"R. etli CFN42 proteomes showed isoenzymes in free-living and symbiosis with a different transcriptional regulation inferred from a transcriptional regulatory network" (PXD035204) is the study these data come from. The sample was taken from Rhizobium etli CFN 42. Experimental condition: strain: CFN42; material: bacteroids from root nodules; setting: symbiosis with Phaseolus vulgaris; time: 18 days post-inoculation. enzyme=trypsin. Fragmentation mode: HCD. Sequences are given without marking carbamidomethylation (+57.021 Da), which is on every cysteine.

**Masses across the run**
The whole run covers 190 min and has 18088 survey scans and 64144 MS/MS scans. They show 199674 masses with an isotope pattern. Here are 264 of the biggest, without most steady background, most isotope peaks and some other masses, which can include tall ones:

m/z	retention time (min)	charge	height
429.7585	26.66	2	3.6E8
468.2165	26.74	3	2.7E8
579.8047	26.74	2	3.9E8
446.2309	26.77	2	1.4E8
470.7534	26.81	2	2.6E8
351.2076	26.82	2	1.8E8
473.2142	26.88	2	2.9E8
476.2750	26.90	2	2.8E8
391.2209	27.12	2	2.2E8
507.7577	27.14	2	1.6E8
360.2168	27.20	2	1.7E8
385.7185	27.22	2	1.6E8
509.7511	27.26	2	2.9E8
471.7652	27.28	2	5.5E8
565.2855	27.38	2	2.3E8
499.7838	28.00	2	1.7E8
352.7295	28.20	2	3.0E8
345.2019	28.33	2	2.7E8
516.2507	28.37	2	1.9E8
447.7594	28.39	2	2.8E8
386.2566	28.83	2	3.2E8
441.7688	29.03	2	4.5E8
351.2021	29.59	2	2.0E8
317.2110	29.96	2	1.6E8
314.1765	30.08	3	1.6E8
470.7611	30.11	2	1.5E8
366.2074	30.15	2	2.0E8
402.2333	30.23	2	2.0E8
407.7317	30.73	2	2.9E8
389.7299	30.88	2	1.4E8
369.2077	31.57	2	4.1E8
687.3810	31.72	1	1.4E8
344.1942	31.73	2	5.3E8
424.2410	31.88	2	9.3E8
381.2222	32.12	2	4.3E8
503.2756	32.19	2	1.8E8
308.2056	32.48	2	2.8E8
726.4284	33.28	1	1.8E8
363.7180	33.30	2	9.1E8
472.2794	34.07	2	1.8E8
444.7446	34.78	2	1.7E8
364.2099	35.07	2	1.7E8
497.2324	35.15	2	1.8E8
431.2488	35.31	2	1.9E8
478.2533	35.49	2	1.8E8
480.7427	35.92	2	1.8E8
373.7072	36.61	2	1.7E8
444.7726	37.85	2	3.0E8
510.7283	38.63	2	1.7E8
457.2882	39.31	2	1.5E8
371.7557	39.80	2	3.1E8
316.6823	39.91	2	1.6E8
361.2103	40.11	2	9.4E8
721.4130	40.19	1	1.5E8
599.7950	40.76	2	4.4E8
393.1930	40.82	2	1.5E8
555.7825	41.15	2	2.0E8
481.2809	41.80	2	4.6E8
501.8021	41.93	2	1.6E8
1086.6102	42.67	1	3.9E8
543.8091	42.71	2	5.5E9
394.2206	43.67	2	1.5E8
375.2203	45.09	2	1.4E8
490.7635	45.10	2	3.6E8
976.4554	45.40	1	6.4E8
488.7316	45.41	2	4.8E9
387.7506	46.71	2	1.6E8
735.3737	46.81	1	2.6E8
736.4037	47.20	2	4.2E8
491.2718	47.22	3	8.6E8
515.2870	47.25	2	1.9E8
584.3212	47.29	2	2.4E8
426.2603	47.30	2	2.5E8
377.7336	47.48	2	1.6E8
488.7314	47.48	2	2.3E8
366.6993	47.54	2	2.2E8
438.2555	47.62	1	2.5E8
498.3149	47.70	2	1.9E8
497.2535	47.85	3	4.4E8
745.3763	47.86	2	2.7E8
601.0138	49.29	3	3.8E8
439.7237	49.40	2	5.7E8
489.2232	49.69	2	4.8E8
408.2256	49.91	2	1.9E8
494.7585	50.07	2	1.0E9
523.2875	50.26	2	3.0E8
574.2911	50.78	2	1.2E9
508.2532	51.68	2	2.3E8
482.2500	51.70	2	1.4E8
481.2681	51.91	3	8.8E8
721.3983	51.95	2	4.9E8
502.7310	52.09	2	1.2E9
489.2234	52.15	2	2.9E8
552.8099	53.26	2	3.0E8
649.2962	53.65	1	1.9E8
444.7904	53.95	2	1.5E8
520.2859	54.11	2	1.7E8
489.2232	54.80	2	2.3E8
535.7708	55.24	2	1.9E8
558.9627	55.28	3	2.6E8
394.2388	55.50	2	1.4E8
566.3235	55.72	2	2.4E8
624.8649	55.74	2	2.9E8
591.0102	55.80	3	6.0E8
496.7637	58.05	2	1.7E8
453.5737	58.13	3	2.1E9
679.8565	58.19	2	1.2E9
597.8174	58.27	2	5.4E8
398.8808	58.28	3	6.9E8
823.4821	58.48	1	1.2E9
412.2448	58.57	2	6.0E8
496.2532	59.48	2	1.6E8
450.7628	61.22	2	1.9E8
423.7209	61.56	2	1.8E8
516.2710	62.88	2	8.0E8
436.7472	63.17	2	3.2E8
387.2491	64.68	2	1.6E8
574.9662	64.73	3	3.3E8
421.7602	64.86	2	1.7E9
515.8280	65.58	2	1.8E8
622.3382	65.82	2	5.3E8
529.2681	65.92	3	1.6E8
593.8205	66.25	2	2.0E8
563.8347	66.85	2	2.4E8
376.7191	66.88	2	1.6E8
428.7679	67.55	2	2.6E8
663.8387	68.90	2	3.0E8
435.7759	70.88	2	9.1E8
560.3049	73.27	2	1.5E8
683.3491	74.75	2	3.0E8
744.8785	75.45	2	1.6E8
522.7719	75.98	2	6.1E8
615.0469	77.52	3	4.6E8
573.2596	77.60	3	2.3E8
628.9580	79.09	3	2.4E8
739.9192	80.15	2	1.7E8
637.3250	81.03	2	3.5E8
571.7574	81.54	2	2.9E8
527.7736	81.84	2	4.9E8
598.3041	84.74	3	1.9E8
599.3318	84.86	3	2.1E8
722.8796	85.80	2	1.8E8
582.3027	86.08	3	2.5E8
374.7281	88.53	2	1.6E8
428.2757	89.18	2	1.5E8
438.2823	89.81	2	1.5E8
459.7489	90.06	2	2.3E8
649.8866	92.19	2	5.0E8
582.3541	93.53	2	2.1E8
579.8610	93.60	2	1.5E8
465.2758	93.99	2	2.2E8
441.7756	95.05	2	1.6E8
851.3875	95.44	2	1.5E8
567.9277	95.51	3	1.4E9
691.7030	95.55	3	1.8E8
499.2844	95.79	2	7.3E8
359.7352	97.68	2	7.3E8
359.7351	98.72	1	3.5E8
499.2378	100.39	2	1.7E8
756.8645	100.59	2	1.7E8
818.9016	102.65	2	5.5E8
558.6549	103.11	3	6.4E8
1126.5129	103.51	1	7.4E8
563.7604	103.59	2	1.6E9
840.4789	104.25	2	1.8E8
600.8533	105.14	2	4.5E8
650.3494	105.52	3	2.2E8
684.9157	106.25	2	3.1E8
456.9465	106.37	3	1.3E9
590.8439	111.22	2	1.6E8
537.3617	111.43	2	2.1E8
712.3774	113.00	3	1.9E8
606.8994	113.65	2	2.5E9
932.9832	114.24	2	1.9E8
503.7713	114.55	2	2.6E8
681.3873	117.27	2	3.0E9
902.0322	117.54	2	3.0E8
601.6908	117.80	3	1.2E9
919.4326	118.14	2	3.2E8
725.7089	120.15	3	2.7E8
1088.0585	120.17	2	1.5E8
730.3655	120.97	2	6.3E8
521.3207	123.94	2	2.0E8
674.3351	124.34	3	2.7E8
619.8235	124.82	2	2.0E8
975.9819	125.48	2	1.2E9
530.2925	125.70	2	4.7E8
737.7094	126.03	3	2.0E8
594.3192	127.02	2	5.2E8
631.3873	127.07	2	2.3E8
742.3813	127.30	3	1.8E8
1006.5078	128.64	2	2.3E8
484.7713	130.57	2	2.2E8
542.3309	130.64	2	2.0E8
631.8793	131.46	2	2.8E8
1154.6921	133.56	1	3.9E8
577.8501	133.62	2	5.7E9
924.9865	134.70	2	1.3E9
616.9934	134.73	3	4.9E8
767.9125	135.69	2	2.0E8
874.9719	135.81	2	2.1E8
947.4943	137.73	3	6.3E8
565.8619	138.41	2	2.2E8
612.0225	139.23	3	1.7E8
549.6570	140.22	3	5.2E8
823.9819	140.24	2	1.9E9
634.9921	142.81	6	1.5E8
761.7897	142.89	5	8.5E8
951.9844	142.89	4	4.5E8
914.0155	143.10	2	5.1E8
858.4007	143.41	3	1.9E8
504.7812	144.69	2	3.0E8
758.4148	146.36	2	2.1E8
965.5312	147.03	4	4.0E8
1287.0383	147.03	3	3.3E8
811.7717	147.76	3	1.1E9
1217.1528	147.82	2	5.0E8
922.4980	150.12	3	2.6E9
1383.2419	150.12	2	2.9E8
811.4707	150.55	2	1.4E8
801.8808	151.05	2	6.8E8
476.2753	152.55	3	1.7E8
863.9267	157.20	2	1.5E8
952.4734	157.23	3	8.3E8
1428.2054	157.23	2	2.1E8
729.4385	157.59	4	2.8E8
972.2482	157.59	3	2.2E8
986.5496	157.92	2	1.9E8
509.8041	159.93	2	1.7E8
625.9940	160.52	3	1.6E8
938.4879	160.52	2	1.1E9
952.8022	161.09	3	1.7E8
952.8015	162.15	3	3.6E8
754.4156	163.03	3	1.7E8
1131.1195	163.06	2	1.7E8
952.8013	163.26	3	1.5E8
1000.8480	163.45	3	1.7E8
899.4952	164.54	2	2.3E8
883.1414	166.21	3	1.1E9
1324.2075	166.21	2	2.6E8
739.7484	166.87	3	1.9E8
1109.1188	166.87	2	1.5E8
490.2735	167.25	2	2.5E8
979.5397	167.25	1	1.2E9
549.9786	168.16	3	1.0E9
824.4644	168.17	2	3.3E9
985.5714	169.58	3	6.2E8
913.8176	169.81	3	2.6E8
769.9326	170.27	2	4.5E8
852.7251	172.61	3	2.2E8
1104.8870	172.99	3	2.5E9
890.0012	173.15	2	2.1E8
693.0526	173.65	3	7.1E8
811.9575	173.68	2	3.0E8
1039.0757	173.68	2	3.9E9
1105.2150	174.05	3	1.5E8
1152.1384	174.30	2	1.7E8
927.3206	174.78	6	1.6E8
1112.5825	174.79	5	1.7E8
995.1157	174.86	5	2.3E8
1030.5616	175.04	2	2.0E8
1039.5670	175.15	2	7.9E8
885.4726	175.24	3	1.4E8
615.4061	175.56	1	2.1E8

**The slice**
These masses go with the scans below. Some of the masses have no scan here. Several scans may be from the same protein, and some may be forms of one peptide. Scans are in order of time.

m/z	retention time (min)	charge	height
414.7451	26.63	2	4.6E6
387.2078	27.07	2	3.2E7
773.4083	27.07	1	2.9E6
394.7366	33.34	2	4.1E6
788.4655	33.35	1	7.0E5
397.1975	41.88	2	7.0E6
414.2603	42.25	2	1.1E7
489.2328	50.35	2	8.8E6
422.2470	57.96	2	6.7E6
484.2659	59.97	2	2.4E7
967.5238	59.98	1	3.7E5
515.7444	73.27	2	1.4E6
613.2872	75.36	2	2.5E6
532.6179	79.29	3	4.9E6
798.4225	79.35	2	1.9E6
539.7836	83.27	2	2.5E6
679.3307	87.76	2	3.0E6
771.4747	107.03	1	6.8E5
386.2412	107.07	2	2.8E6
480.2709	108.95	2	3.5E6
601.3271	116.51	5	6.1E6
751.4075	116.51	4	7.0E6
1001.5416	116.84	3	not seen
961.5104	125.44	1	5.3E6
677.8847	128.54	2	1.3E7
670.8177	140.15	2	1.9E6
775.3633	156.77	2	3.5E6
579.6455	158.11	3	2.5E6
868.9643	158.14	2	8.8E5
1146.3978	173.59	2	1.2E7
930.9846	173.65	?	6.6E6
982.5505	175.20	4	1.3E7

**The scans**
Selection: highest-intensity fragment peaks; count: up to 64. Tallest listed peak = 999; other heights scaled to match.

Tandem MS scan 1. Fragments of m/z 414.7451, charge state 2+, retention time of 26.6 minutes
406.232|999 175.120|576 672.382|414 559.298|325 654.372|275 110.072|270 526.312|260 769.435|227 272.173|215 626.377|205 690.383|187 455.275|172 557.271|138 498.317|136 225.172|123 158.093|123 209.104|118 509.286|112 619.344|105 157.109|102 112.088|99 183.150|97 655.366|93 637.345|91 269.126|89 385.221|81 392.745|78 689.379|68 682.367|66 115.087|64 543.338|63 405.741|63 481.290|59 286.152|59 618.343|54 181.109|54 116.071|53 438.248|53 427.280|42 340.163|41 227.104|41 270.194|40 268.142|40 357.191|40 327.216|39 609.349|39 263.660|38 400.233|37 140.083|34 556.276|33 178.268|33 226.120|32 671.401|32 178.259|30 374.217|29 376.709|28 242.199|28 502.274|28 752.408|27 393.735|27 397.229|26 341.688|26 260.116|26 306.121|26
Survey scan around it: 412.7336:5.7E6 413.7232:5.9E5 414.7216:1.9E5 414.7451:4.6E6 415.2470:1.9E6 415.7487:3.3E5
Peak labels: imm R-NH3 (112.088) | y(1)-H2O (157.109) | y(1)-NH3 (158.093) | y(1) (175.120) | a(2) (242.199) | b(5)^2 (263.660) | b(2) (270.194) | y(2)-NH3 (286.152) | b(3) (327.216) | y(3)-NH3 (357.191) | y(3) (374.217) | precursor-H2O^2 (405.741) | precursor-NH3^2 (406.232) | a(4) (427.280) | b(4)-NH3 (438.248) | b(4) (455.275) | a(5) (498.317) | y(4) (502.274) | b(5)-NH3 (509.286) | b(5) (526.312) | y(5) (559.298) | a(6) (626.377) | b(6)-NH3 (637.345) | b(6) (654.372) | y(6) (672.382)
Assignment: RIGQAQR
Estimated confidence: confident
Source protein: Hypothetical conserved protein (RHE_CH00964, Q2KBL1)

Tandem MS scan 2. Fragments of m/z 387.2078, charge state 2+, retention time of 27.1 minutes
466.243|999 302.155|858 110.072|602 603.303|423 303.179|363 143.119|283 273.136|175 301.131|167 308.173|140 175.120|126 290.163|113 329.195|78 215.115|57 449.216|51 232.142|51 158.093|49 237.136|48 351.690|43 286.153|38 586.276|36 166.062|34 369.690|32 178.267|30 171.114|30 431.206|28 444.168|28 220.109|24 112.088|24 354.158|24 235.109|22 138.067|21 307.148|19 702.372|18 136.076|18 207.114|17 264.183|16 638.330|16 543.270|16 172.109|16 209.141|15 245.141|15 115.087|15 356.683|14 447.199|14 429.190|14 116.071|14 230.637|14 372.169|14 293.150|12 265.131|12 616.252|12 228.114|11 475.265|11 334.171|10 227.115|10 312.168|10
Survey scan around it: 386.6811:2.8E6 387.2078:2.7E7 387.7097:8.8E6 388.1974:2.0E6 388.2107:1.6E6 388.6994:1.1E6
Peak labels: imm H (110.072) | imm R-NH3 (112.088) | imm Y (136.076) | a(2) (143.119) | y(1)-NH3 (158.093) | b(2) (171.114) | y(1) (175.120) | int. YA-CO (207.114) | int. VH-CO (209.141) | y(2)-NH3 (215.115) | b(4)-H2O^2 (227.115) | y(2) (232.142) | int. YA (235.109) | int. VH (237.136) | int. HY-CO (273.136) | y(3)-NH3 (286.153) | b(3)-H2O (290.163) | int. HY (301.131) | y(5)^2 (302.155) | y(3) (303.179) | b(3) (308.173) | y(6)^2 (351.690) | int. HYA (372.169) | int. HYAG (429.190) | y(4)-NH3 (449.216) | y(4) (466.243) | y(5)-NH3 (586.276) | y(5) (603.303) | y(6) (702.372)
Assignment: AVHYAGR
Estimated confidence: confident
Source protein: Universal stress protein (RHE_CH00382, Q2KD82)

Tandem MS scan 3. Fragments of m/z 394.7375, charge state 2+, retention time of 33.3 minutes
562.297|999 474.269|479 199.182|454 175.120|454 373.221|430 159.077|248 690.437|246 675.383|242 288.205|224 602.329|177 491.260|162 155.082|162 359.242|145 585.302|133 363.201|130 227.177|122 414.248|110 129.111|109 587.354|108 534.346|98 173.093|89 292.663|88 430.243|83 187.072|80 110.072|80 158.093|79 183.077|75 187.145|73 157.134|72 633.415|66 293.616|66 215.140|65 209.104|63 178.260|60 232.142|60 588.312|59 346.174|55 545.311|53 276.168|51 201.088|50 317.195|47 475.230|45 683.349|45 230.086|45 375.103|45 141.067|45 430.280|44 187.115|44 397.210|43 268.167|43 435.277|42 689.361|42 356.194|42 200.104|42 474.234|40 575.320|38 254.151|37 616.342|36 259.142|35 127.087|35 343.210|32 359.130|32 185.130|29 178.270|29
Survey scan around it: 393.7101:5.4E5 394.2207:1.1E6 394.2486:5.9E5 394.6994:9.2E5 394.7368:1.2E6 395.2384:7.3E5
Peak labels: y(1)-NH3 (158.093) | y(1) (175.120) | a(2) (199.182) | b(2) (227.177) | y(2)-NH3 (259.142) | y(2) (276.168) | y(3)-NH3 (346.174) | y(3) (363.201) | y(4)-NH3 (474.234) | y(4) (491.260) | y(5) (562.297) | y(6) (675.383)
Assignment: LLAQSTR
Estimated confidence: confident
Source protein: Plasmid partitioning protein RepAa1 (repAa1, Q2K2R4)

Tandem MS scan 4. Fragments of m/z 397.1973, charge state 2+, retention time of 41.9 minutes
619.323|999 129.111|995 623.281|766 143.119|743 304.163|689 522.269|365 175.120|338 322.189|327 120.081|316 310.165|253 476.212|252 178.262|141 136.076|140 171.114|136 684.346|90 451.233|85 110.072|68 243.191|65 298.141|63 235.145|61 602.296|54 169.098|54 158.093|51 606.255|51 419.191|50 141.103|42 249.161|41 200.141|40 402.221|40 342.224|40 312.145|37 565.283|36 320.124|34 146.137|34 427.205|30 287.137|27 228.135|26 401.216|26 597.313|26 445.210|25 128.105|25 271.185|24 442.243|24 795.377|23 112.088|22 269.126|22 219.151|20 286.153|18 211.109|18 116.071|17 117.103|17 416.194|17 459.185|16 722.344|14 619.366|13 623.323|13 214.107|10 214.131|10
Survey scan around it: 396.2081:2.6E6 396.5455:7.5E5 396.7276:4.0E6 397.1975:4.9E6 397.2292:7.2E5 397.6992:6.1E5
Peak labels: imm R-NH3 (112.088) | imm F (120.081) | a(2) (143.119) | y(1)-NH3 (158.093) | b(2) (171.114) | y(1) (175.120) | y(2)-H2O (286.153) | y(2)-NH3 (287.137) | y(2) (304.163) | y(5)^2 (312.145) | int. FGD (320.124) | y(3) (419.191) | y(4)-NH3 (459.185) | y(4) (476.212) | y(5)-NH3 (606.255) | y(5) (623.281) | y(6) (722.344)
Assignment: AVFGDER
Estimated confidence: confident
Source protein: Hypothetical conserved protein (RHE_CH00964, Q2KBL1)

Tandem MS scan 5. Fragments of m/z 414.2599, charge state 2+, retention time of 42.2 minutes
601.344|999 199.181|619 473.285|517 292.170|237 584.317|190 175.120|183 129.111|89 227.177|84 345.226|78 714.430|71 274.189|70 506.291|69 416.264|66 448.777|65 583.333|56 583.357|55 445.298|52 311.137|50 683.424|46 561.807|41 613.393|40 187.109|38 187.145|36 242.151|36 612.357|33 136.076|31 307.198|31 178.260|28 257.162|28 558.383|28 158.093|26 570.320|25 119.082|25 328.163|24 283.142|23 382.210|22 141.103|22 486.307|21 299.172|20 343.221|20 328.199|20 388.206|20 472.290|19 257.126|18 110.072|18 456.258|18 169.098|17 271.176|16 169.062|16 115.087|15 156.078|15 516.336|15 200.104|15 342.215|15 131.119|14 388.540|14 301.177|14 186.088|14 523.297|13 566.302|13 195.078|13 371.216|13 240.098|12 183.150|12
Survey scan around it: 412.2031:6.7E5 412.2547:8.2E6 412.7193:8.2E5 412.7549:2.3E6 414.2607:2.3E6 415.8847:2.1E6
Peak labels: y(1)-NH3 (158.093) | y(1) (175.120) | int. QG (186.088) | a(2) (199.181) | int. GAA (200.104) | b(2) (227.177) | int. IQ (242.151) | int. QGA (257.126) | y(2)-NH3 (257.162) | y(2) (274.189) | int. IQG (299.172) | y(6)^2 (301.177) | int. QGAA (328.163) | y(3)-NH3 (328.199) | y(3) (345.226) | y(4) (416.264) | y(5)-NH3 (456.258) | y(5) (473.285) | y(6)-NH3 (584.317) | y(6) (601.344) | y(7) (714.430)
Assignment: LIQGAAVR
Estimated confidence: confident
Source protein: Hypothetical conserved protein (RHE_CH00964, Q2KBL1)

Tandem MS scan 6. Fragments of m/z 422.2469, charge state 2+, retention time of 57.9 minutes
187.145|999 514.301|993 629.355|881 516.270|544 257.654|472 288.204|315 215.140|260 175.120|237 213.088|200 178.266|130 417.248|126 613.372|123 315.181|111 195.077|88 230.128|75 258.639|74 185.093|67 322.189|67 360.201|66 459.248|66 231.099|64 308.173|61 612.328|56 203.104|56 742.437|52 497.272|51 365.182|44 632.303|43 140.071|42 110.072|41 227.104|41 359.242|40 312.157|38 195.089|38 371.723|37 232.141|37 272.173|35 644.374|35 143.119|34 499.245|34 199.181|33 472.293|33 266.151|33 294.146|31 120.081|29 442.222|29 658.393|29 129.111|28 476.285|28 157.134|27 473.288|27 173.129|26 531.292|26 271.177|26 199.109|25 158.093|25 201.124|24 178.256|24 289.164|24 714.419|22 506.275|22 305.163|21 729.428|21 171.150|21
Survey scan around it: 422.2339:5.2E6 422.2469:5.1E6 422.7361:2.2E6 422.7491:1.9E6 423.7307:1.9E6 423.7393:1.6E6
Peak labels: imm H (110.072) | imm F (120.081) | y(1)-NH3 (158.093) | y(1) (175.120) | a(2) (187.145) | int. GH (195.089) | b(2) (215.140) | y(4)^2 (258.639) | y(2)-NH3 (305.163) | int. LGH (308.173) | y(5)^2 (315.181) | y(2) (322.189) | y(6)^2 (371.723) | y(3)-NH3 (442.222) | y(3) (459.248) | y(4)-NH3 (499.245) | y(4) (516.270) | y(5)-NH3 (612.328) | y(5) (629.355) | y(6) (742.437)
Assignment: TLLGHFR
Estimated confidence: confident
Source protein: Hypothetical conserved protein (RHE_CH00964, Q2KBL1)
Probably co-isolated: ETVPELR [z=2] - b(2) (231.099) | y(2) (288.204) | y(3) (417.248) | y(4) (514.301) | y(5) (613.372) | y(6) (714.419)

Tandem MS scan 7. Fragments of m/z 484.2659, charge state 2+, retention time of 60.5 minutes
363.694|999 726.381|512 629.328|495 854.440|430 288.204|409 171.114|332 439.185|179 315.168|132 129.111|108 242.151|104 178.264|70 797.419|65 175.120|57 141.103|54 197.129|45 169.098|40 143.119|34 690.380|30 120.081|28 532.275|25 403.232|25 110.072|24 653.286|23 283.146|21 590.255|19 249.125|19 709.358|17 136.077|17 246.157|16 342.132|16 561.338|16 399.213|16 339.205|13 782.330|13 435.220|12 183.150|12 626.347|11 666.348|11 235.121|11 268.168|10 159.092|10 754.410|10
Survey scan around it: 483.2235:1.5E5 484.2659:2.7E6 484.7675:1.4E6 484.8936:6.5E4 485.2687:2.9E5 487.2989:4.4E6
Peak labels: int. AP-CO (141.103) | a(2) (143.119) | int. AP (169.098) | b(2) (171.114) | y(1) (175.120) | b(3) (242.151) | y(2) (288.204) | y(5)^2 (315.168) | b(4) (339.205) | int. PED (342.132) | y(6)^2 (363.694) | y(7)^2 (399.213) | y(3) (403.232) | int. PPED (439.185) | y(4) (532.275) | y(5) (629.328) | y(6)-NH3 (709.358) | y(6) (726.381) | y(7) (797.419) | y(8) (854.440)
Assignment: IGAPPEDIR
Estimated confidence: confident
Source protein: GguC protein (gguC, Q2K5F8)

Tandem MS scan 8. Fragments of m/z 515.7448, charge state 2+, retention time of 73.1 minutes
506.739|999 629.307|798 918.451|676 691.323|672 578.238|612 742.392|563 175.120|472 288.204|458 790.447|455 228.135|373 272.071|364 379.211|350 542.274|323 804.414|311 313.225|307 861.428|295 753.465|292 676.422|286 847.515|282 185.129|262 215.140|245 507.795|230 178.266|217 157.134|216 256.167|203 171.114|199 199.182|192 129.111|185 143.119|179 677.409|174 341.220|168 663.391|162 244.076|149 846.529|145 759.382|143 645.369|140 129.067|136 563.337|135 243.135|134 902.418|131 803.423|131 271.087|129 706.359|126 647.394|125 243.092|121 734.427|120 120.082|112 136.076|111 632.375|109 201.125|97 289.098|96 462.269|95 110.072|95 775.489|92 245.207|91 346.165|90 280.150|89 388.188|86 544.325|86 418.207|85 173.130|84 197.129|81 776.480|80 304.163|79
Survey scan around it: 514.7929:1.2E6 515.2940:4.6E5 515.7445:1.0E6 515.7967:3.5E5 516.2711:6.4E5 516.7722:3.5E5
Peak labels: imm F (120.082) | imm Y (136.076) | y(1) (175.120) | b(2)-H2O (271.087) | b(2)-NH3 (272.071) | b(2) (289.098) | y(3) (379.211) | precursor-H2O^2 (506.739) | y(4) (542.274) | y(5) (629.307) | y(6) (742.392) | y(7) (902.418)
Assignment: QCLSYGFR
Estimated confidence: confident
Source protein: Hypothetical conserved protein (RHE_CH01004, Q2KBH1)

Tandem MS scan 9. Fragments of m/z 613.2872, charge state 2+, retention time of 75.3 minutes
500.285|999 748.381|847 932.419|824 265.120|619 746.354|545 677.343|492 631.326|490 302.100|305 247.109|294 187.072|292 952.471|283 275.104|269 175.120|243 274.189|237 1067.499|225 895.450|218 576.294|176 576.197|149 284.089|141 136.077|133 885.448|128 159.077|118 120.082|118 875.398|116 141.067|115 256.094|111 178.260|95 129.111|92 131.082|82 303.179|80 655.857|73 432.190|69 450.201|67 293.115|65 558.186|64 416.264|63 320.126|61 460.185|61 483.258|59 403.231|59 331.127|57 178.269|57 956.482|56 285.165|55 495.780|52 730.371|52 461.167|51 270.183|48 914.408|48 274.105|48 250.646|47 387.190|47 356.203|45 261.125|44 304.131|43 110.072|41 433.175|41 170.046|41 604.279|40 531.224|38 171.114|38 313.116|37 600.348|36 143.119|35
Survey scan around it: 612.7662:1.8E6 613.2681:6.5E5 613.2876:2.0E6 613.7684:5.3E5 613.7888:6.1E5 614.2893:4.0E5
Peak labels: imm F (120.082) | a(2) (131.082) | b(2)-H2O (141.067) | b(2) (159.077) | y(1) (175.120) | b(3)-H2O (256.094) | b(3) (274.105) | y(2) (303.179) | b(4)-H2O (313.116) | int. DGF (320.126) | b(4) (331.127) | y(3) (416.264) | b(5)-H2O (460.185) | b(6)-H2O (531.224) | y(4) (576.294) | precursor-H2O^2 (604.279) | y(5) (677.343) | y(6)-H2O (730.371) | y(6) (748.381) | y(7) (895.450) | y(8) (952.471) | y(9) (1067.499)
Assignment: GTDGFATCLQR
Estimated confidence: confident
Source protein: Hypothetical conserved protein (RHE_CH01004, Q2KBH1)

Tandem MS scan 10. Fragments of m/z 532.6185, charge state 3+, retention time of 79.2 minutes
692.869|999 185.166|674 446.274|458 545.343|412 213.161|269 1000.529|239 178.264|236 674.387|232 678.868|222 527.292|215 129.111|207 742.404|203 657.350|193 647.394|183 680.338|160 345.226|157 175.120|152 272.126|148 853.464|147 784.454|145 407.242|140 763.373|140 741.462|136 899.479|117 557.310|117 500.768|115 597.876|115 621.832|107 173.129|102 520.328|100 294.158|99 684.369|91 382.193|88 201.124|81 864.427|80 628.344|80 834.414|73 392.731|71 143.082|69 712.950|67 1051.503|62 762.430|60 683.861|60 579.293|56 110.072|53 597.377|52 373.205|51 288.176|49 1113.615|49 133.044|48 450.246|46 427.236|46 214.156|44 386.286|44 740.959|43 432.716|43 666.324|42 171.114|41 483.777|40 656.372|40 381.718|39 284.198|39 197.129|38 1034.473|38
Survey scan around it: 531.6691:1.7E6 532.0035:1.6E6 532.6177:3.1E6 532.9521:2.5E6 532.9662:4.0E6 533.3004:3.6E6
Peak labels: imm H (110.072) | imm C(cam) (133.044) | y(1) (175.120) | b(3) (294.158) | y(3) (345.226) | b(7)-NH3^2 (373.205) | b(7)^2 (381.718) | b(4) (407.242) | y(4) (446.274) | b(5) (520.328) | y(5) (545.343) | y(6)-H2O (656.372) | y(6) (674.387) | b(7) (762.430) | y(7) (834.414) | b(9)-NH3 (1034.473) | b(9) (1051.503)
Assignment: GVHIIQNCEVTGIR
Estimated confidence: confident
Source protein: Sarcosine oxidase subunit beta (soxBch, Q2K478)

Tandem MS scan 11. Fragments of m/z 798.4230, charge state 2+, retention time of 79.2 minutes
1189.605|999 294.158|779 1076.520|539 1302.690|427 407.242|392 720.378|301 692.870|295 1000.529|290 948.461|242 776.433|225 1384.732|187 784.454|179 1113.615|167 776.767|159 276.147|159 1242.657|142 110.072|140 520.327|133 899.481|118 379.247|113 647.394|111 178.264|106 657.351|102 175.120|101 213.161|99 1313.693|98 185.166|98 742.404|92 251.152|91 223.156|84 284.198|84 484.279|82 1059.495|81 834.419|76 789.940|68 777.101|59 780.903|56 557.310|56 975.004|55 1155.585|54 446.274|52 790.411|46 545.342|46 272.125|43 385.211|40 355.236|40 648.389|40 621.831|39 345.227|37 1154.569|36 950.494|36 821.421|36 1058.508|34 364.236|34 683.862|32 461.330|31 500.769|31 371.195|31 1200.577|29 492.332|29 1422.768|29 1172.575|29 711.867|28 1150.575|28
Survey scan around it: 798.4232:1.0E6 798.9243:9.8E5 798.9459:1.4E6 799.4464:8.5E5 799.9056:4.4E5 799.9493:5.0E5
Same neutral mass as scan 10, in a different charge state and at about the same time. Recurring here: that scan's b(3), b(4), b(5), y(1), y(3), y(4), y(5) and y(7).
Peak labels: imm H (110.072) | y(1) (175.120) | int. HI-CO (223.156) | int. HI (251.152) | b(3)-H2O (276.147) | b(3) (294.158) | y(3) (345.227) | int. IIQ (355.236) | int. HII (364.236) | a(4) (379.247) | b(4) (407.242) | y(4) (446.274) | a(5) (492.332) | b(5) (520.327) | y(5) (545.342) | b(6) (648.389) | y(12)-NH3^2 (711.867) | y(12)^2 (720.378) | y(7) (834.419) | y(8) (948.461) | y(9)-H2O (1058.508) | y(9)-NH3 (1059.495) | y(9) (1076.520) | b(10) (1150.575) | y(10)-NH3 (1172.575) | y(10) (1189.605) | y(11) (1302.690)
Assignment: GVHIIQNCEVTGIR
Estimated confidence: confident
Source protein: Sarcosine oxidase subunit beta (soxBch, Q2K478)

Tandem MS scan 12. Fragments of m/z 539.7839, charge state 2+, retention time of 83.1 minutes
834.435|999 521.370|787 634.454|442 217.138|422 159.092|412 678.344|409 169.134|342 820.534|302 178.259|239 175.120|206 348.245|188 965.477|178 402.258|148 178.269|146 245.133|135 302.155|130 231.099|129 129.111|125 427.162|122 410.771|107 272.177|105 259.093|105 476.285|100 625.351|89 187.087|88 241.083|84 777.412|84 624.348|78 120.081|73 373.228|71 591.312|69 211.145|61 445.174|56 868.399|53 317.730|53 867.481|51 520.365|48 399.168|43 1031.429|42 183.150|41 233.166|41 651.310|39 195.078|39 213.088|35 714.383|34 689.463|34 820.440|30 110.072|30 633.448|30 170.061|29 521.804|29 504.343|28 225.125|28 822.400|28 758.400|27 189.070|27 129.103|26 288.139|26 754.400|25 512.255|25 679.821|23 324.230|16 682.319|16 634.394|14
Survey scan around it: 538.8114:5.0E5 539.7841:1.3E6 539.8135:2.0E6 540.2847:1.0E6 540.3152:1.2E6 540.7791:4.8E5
Peak labels: y(1) (175.120) | a(2) (217.138) | b(2) (245.133) | int. MGV (288.139) | b(3) (302.155) | y(4) (476.285) | y(5) (591.312) | y(6) (678.344) | y(7) (777.412) | y(8) (834.435) | y(9) (965.477)
Assignment: LMGVSDSTLR
Estimated confidence: confident
Source protein: Plasmid partitioning protein RepAa1 (repAa1, Q2K2R4)

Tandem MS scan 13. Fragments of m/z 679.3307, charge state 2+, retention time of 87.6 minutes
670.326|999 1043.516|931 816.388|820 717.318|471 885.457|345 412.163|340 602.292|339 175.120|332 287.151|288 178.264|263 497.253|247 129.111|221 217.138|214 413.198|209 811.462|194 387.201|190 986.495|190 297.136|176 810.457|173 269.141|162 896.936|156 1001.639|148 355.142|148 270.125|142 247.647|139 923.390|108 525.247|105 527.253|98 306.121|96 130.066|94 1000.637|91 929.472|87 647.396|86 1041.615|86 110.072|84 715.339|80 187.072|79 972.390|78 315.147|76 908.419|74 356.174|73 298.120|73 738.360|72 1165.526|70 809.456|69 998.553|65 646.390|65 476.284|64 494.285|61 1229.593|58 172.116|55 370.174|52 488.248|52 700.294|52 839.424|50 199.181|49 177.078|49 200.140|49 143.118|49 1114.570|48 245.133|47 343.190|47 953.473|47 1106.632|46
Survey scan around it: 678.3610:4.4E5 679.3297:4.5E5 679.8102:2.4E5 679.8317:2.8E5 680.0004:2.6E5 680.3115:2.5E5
Peak labels: y(1) (175.120) | a(2) (287.151) | b(2)-H2O (297.136) | b(2)-NH3 (298.120) | b(2) (315.147) | b(3)-NH3 (355.142) | y(3)-NH3 (370.174) | y(3) (387.201) | b(4)-NH3 (412.163) | y(4) (488.248) | b(5)-NH3 (525.247) | y(5) (602.292) | precursor-H2O^2 (670.326) | y(6)-NH3 (700.294) | y(6) (717.318) | b(7)-H2O (738.360) | y(7) (816.388) | y(8) (929.472) | y(9) (986.495) | y(10) (1043.516) | b(11)-H2O (1165.526) | y(11) (1229.593)
Assignment: QWGGIVDNTPDR
Estimated confidence: confident
Source protein: Sarcosine oxidase subunit beta (soxBch, Q2K478)

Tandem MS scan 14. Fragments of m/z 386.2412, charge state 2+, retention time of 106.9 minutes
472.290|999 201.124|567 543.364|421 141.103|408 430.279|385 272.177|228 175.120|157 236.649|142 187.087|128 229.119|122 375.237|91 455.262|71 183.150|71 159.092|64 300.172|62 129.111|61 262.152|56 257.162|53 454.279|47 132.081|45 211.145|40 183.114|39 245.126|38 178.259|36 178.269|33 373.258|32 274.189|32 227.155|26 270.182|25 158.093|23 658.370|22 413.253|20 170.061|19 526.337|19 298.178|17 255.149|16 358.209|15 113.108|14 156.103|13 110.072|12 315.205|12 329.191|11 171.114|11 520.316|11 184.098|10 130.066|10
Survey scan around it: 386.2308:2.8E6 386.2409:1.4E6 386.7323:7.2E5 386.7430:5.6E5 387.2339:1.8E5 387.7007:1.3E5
Peak labels: y(1)-NH3 (158.093) | y(1) (175.120) | a(2) (201.124) | b(2) (229.119) | y(2)-NH3 (257.162) | int. LGV (270.182) | y(2) (274.189) | y(3) (373.258) | y(4)-NH3 (413.253) | y(4) (430.279) | y(5)-NH3 (526.337) | y(5) (543.364)
Assignment: DLLGVVR
Estimated confidence: confident
Source protein: Plasmid partitioning protein RepAa1 (repAa1, Q2K2R4)

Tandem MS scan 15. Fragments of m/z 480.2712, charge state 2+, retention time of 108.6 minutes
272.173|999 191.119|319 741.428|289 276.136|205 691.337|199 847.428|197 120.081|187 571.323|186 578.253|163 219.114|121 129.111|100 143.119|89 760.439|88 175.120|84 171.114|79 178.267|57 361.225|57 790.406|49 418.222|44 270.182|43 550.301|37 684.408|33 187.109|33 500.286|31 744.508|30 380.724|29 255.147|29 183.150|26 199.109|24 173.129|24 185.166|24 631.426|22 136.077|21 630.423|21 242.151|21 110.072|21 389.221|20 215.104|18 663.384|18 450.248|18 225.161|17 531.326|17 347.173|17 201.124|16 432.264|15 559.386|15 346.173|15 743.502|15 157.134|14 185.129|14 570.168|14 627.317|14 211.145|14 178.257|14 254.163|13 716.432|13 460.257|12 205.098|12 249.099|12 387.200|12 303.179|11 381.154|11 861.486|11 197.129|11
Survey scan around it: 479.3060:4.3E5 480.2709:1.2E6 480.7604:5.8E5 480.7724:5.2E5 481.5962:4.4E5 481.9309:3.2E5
Peak labels: imm F (120.081) | int. GI-CO (143.119) | int. IA-CO (157.134) | int. GI (171.114) | y(1) (175.120) | int. IA (185.129) | a(2) (191.119) | int. FG (205.098) | b(2) (219.114) | int. GIA (242.151) | y(2)-H2O (254.163) | y(2)-NH3 (255.147) | y(2) (272.173) | b(3) (276.136) | a(4) (361.225) | y(3) (387.200) | b(4) (389.221) | a(5) (432.264) | b(5) (460.257) | y(4) (500.286) | y(5) (571.323) | y(6) (684.408) | y(7) (741.428)
Assignment: AFGIAIDPR
Estimated confidence: confident
Source protein: Hypothetical conserved protein (RHE_CH00964, Q2KBL1)

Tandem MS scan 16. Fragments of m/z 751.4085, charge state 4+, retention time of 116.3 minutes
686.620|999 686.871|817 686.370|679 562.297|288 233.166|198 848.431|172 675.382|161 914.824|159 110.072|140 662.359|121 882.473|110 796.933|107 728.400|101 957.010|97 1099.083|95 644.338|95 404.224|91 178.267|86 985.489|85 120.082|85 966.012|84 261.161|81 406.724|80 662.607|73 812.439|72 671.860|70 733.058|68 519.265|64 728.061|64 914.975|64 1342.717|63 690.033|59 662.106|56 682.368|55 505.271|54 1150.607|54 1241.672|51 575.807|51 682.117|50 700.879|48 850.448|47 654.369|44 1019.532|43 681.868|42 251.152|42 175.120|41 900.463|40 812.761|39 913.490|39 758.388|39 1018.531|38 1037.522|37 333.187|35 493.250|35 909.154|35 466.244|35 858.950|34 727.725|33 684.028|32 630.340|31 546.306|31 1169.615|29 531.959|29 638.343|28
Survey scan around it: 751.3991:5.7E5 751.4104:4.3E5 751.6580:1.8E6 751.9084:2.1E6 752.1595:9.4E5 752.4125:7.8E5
Peak labels: imm H (110.072) | imm F (120.082) | y(1) (175.120) | a(2) (233.166) | b(2) (261.161) | y(8)^2 (406.724) | y(5) (505.271) | int. PPITH (546.306) | y(6) (562.297) | y(26)^4 (662.106) | y(20)^3 (662.359) | y(14)^2 (671.860) | y(7) (675.382) | y(27)^4 (686.370) | y(27)^4 13C (686.620) | y(27)^4 13C2 (686.871) | y(15)^2 (728.400) | y(22)^3 (733.058) | y(16)^2 (796.933) | y(8) (812.439) | y(26)^3 (882.473) | y(9) (913.490) | y(27)^3 (914.824) | y(22)^2 (1099.083) | y(13) (1241.672) | y(14) (1342.717)
Assignment: FLPPITHPDAAHLHLTGTGLTHLGSAATR
Estimated confidence: confident
Source protein: GguC protein (gguC, Q2K5F8)

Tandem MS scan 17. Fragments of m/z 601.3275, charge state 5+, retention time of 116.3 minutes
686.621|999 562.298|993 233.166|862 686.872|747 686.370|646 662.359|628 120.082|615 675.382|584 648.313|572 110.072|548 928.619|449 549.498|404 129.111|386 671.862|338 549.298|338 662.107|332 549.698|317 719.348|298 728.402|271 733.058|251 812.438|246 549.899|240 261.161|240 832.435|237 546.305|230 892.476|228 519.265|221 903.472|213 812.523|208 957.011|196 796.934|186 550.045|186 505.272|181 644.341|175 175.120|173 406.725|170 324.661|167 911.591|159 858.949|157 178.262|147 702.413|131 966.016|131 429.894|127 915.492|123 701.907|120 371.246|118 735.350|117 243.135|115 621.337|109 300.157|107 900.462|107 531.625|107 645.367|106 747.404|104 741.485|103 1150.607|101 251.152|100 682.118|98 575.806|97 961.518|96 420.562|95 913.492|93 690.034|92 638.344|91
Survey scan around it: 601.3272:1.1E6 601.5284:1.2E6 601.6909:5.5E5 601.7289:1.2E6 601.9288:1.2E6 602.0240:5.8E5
The same neutral mass as scan 16, at another charge and at about the same time. Recurring here: that scan's y(8), y(8)^2, y(9), y(14)^2, y(15)^2, y(16)^2, y(20)^3 and y(22)^3.
Peak labels: imm H (110.072) | imm F (120.082) | y(1) (175.120) | a(2) (233.166) | b(2) (261.161) | y(8)^2 (406.725) | y(5) (505.272) | y(16)^3 (531.625) | int. PPITH (546.305) | y(27)^5 (549.298) | y(27)^5 13C (549.498) | y(27)^5 13C2 (549.698) | y(27)^5 13C3 (549.899) | y(6) (562.298) | y(13)^2 (621.337) | y(20)^3 (662.359) | y(14)^2 (671.862) | y(7) (675.382) | y(15)^2 (728.402) | y(22)^3 (733.058) | y(16)^2 (796.934) | y(8) (812.438) | y(9) (913.492)
Assignment: FLPPITHPDAAHLHLTGTGLTHLGSAATR
Estimated confidence: probable
Source protein: GguC protein (gguC, Q2K5F8)

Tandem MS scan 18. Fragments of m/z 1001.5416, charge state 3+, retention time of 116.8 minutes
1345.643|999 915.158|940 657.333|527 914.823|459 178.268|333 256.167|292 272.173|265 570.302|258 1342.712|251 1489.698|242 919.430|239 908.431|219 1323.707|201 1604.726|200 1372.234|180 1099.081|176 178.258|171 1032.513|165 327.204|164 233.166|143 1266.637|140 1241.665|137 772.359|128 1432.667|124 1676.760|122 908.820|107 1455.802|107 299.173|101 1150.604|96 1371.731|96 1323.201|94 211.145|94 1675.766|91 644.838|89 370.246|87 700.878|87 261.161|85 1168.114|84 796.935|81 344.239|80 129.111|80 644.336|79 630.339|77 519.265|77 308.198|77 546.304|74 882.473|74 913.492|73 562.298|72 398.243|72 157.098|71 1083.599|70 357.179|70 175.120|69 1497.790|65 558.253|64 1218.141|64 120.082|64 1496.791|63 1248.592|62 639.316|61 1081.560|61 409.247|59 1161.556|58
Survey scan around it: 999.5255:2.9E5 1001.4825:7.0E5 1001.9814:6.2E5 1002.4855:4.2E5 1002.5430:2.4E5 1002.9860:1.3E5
Same neutral mass as scan 17, at another charge. The peaks in common include scan 17's b(2), y(1), y(6), y(9) and y(16)^2.
Peak labels: imm F (120.082) | y(1) (175.120) | a(2) (233.166) | b(2) (261.161) | y(6) (562.298) | y(16)^2 (796.935) | y(26)^3 (882.473) | y(9) (913.492) | y(27)^3 (914.823) | y(27)^3 13C (915.158) | y(11) (1083.599) | y(22)^2 (1099.081) | y(24)^2 (1218.141) | y(13) (1241.665) | y(26)^2 (1323.201) | y(26)^2 13C (1323.707) | y(14) (1342.712) | y(27)^2 (1371.731) | y(27)^2 13C (1372.234) | y(15) (1455.802)
Assignment: FLPPITHPDAAHLHLTGTGLTHLGSAATR
Estimated confidence: probable
Source protein: GguC protein (gguC, Q2K5F8)

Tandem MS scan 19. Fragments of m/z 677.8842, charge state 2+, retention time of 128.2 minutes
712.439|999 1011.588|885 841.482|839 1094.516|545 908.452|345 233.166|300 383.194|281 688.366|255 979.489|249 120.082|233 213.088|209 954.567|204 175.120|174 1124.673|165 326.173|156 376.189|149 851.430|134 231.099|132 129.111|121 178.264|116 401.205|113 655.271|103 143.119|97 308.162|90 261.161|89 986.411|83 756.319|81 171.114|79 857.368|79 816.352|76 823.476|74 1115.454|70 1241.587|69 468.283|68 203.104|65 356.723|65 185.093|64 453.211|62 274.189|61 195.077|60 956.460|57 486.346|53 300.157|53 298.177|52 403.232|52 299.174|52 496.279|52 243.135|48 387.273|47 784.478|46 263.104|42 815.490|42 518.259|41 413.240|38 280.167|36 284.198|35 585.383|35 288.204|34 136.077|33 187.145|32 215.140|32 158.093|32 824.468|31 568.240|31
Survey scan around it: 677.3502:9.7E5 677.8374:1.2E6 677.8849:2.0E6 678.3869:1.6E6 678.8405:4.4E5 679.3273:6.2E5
Peak labels: int. IG-CO (143.119) | y(1)-NH3 (158.093) | int. IG (171.114) | y(1) (175.120) | int. TI-CO (187.145) | a(2) (203.104) | b(2)-H2O (213.088) | int. TI (215.140) | b(2) (231.099) | int. IE (243.135) | int. IGI (284.198) | y(2) (288.204) | int. GIE (300.157) | b(3)-H2O (326.173) | y(6)^2 (356.723) | b(4)-H2O (383.194) | y(3) (387.273) | b(4) (401.205) | int. IGIE (413.240) | y(4) (486.346) | b(5)-H2O (496.279) | y(6) (712.439) | y(7)-H2O (823.476) | y(7) (841.482) | y(8) (954.567) | y(9) (1011.588) | y(10) (1124.673)
Assignment: ETIGIEPEVVIR
Estimated confidence: confident
Source protein: Universal stress protein (RHE_CH00382, Q2KD82)
Probably co-isolated: LFDAGYGLDEVR [z=2] - b(2) (261.161) | y(2) (274.189) | b(3) (376.189) | y(3) (403.232) | y(4) (518.259) | y(6) (688.366) | y(7) (851.430) | y(8) (908.452) | y(9) (979.489) | y(10) (1094.516) | y(11) (1241.587)

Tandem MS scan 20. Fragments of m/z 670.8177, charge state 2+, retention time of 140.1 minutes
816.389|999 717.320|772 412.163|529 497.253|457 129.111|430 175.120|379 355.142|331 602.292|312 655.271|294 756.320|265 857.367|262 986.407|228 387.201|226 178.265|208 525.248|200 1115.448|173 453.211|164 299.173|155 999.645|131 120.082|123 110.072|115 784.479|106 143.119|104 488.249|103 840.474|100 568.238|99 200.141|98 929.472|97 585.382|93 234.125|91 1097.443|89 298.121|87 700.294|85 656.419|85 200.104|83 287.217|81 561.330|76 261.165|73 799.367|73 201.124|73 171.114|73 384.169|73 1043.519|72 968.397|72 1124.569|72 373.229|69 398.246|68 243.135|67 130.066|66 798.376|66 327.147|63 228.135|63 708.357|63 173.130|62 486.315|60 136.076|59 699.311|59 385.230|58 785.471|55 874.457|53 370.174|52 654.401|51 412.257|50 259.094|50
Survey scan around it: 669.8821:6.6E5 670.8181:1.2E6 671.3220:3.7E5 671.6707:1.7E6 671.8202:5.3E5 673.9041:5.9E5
Against scan 13, this peptide measures about 17.03 Da lighter. The peaks in common include scan 13's y(1), y(3), y(4), y(5), y(6), y(7), y(8) and y(10). Moved by the same mass: scan 13's b(2) to 298.121.
Peak labels: int. GI-CO (143.119) | int. GI (171.114) | y(1) (175.120) | int. GGI (228.135) | b(2) (298.121) | a(3) (327.147) | b(3) (355.142) | y(3)-NH3 (370.174) | a(4) (384.169) | y(3) (387.201) | b(4) (412.163) | y(4) (488.249) | a(5) (497.253) | b(5) (525.248) | y(5) (602.292) | y(6)-H2O (699.311) | y(6)-NH3 (700.294) | y(6) (717.320) | y(7)-H2O (798.376) | y(7)-NH3 (799.367) | y(7) (816.389) | y(8) (929.472) | y(10) (1043.519)
Assignment: [Gln->pyro-Glu]-QWGGIVDNTPDR
Estimated confidence: confident
Source protein: Sarcosine oxidase subunit beta (soxBch, Q2K478)

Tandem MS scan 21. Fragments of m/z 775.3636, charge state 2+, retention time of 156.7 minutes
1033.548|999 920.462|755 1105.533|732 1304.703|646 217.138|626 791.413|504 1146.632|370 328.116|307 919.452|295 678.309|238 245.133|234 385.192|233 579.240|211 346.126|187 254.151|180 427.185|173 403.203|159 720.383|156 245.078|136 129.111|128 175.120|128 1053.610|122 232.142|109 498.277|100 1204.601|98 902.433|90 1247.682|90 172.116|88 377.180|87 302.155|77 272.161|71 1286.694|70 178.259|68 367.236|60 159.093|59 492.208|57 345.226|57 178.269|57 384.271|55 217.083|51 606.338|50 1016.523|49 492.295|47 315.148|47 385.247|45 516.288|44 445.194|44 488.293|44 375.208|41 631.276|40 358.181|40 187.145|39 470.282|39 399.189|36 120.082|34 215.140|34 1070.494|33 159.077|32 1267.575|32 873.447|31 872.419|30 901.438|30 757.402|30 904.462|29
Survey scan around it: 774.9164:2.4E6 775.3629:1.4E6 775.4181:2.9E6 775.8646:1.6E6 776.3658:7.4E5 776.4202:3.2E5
Peak labels: imm W (159.093) | y(1) (175.120) | a(2) (217.083) | b(2) (245.078) | b(3)-H2O (328.116) | b(3) (346.126) | y(3) (377.180) | b(4)-H2O (427.185) | b(4) (445.194) | y(4) (492.208) | y(5) (579.240) | b(5) (631.276) | y(6) (678.309) | b(7) (872.419) | y(8)-H2O (901.438) | y(8)-NH3 (902.433) | y(8) (919.452) | y(9) (1105.533) | y(10) (1204.601)
Assignment: DETVWQLVSDSDR
Estimated confidence: confident
Source protein: Hypothetical conserved protein (RHE_CH00964, Q2KBL1)
Probably co-isolated: MIGTILEANNFLGR [z=2] - y(2) (232.142) | b(2) (245.133) | b(3) (302.155) | y(3) (345.226) | b(4) (403.203) | y(4) (492.295) | b(5) (516.288) | y(5) (606.338) | y(6) (720.383) | y(8) (920.462) | y(9) (1033.548) | y(10) (1146.632) | y(11) (1247.682) | y(12) (1304.703)

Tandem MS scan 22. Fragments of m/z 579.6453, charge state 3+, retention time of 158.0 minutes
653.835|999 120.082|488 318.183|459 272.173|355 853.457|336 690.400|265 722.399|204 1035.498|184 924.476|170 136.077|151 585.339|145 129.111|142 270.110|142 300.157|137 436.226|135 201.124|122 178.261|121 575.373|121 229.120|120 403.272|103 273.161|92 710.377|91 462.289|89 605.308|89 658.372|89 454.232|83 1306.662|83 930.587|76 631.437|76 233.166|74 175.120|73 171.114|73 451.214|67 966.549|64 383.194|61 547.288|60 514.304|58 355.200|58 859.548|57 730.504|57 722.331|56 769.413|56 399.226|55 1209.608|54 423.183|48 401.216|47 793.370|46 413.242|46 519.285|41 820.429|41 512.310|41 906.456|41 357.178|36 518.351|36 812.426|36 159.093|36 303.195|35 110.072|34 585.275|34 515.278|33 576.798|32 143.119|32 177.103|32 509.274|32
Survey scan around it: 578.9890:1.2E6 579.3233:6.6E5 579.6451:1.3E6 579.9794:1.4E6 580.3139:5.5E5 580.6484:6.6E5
Peak labels: imm H (110.072) | imm F (120.082) | a(2) (143.119) | b(2) (171.114) | y(1) (175.120) | int. DL-CO (201.124) | int. DL (229.120) | int. PGD (270.110) | y(2) (272.173) | int. DLA (300.157) | b(3) (318.183) | int. GDLA (357.178) | int. LPGD (383.194) | y(3) (401.216) | y(8)-NH3^2 (454.232) | y(4) (514.304) | y(9)^2 (519.285) | b(11)^2 (576.798) | int. PGDLAM (585.275) | b(6) (585.339) | y(11)^2 (605.308) | y(12)^2 (653.835) | y(13)^2 (710.377) | y(6) (722.399) | y(15)^2 (812.426) | y(8) (924.476) | y(11) (1209.608) | y(12) (1306.662)
Assignment: LGFLPGDLAMHALEPR
Estimated confidence: confident
Source protein: Hypothetical conserved protein (RHE_CH00964, Q2KBL1)

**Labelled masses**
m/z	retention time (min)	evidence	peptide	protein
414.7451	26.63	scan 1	RIGQAQR	Hypothetical conserved protein (Q2KBL1)
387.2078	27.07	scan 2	AVHYAGR	Universal stress protein (Q2KD82)
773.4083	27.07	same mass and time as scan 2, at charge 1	AVHYAGR	Universal stress protein (Q2KD82)
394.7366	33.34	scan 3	LLAQSTR	repAa1
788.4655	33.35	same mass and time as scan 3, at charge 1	LLAQSTR	repAa1
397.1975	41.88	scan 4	AVFGDER	Hypothetical conserved protein (Q2KBL1)
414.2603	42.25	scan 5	LIQGAAVR	Hypothetical conserved protein (Q2KBL1)
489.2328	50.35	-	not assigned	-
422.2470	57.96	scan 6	TLLGHFR	Hypothetical conserved protein (Q2KBL1)
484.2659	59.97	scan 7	IGAPPEDIR	gguC
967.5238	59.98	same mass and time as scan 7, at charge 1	IGAPPEDIR	gguC
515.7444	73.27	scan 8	QCLSYGFR	Hypothetical conserved protein (Q2KBH1)
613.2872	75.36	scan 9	GTDGFATCLQR	Hypothetical conserved protein (Q2KBH1)
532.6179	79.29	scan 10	GVHIIQNCEVTGIR	soxBch
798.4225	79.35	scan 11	GVHIIQNCEVTGIR	soxBch
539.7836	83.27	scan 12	LMGVSDSTLR	repAa1
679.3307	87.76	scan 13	QWGGIVDNTPDR	soxBch
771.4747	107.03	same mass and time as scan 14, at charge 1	DLLGVVR	repAa1
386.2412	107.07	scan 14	DLLGVVR	repAa1
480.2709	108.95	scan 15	AFGIAIDPR	Hypothetical conserved protein (Q2KBL1)
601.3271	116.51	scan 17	FLPPITHPDAAHLHLTGTGLTHLGSAATR	gguC
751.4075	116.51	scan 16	FLPPITHPDAAHLHLTGTGLTHLGSAATR	gguC
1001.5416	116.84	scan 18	FLPPITHPDAAHLHLTGTGLTHLGSAATR	gguC
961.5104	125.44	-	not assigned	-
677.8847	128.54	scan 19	ETIGIEPEVVIR	Universal stress protein (Q2KD82)
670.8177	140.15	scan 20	[Gln->pyro-Glu]-QWGGIVDNTPDR	soxBch
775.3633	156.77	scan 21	DETVWQLVSDSDR	Hypothetical conserved protein (Q2KBL1)
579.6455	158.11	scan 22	LGFLPGDLAMHALEPR	Hypothetical conserved protein (Q2KBL1)
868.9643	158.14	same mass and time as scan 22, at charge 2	LGFLPGDLAMHALEPR	Hypothetical conserved protein (Q2KBL1)
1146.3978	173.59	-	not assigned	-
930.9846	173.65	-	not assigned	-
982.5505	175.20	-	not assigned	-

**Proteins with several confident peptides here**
- Scans 1, 4, 5, 6, 15, 21 and 22: 7 peptides of Hypothetical conserved protein (RHE_CH00964, Q2KBL1). These scans cover residues 27-55, 104-110, 186-192, 215-221, 276-284 and 348-355 of its 356 residues.
- Scans 2 and 19: 2 peptides of Universal stress protein (RHE_CH00382, Q2KD82). These scans cover residues 29-35 and 86-97 of its 163 residues.
- Scans 3, 12 and 14: 3 peptides of Plasmid partitioning protein RepAa1 (repAa1, Q2K2R4). These scans cover residues 57-66, 98-104 and 300-306 of its 405 residues.
- Scans 7, 16, 17 and 18: 2 peptides of GguC protein (gguC, Q2K5F8). These scans cover residues 96-124 and 249-257 of its 356 residues.
- Scans 8 and 9: 2 peptides of Hypothetical conserved protein (RHE_CH01004, Q2KBH1). These scans cover residues 125-132 and 134-144 of its 182 residues.
- Scans 10, 11, 13 and 20: 2 peptides of Sarcosine oxidase subunit beta (soxBch, Q2K478). These scans cover residues 199-212 and 336-347 of its 417 residues.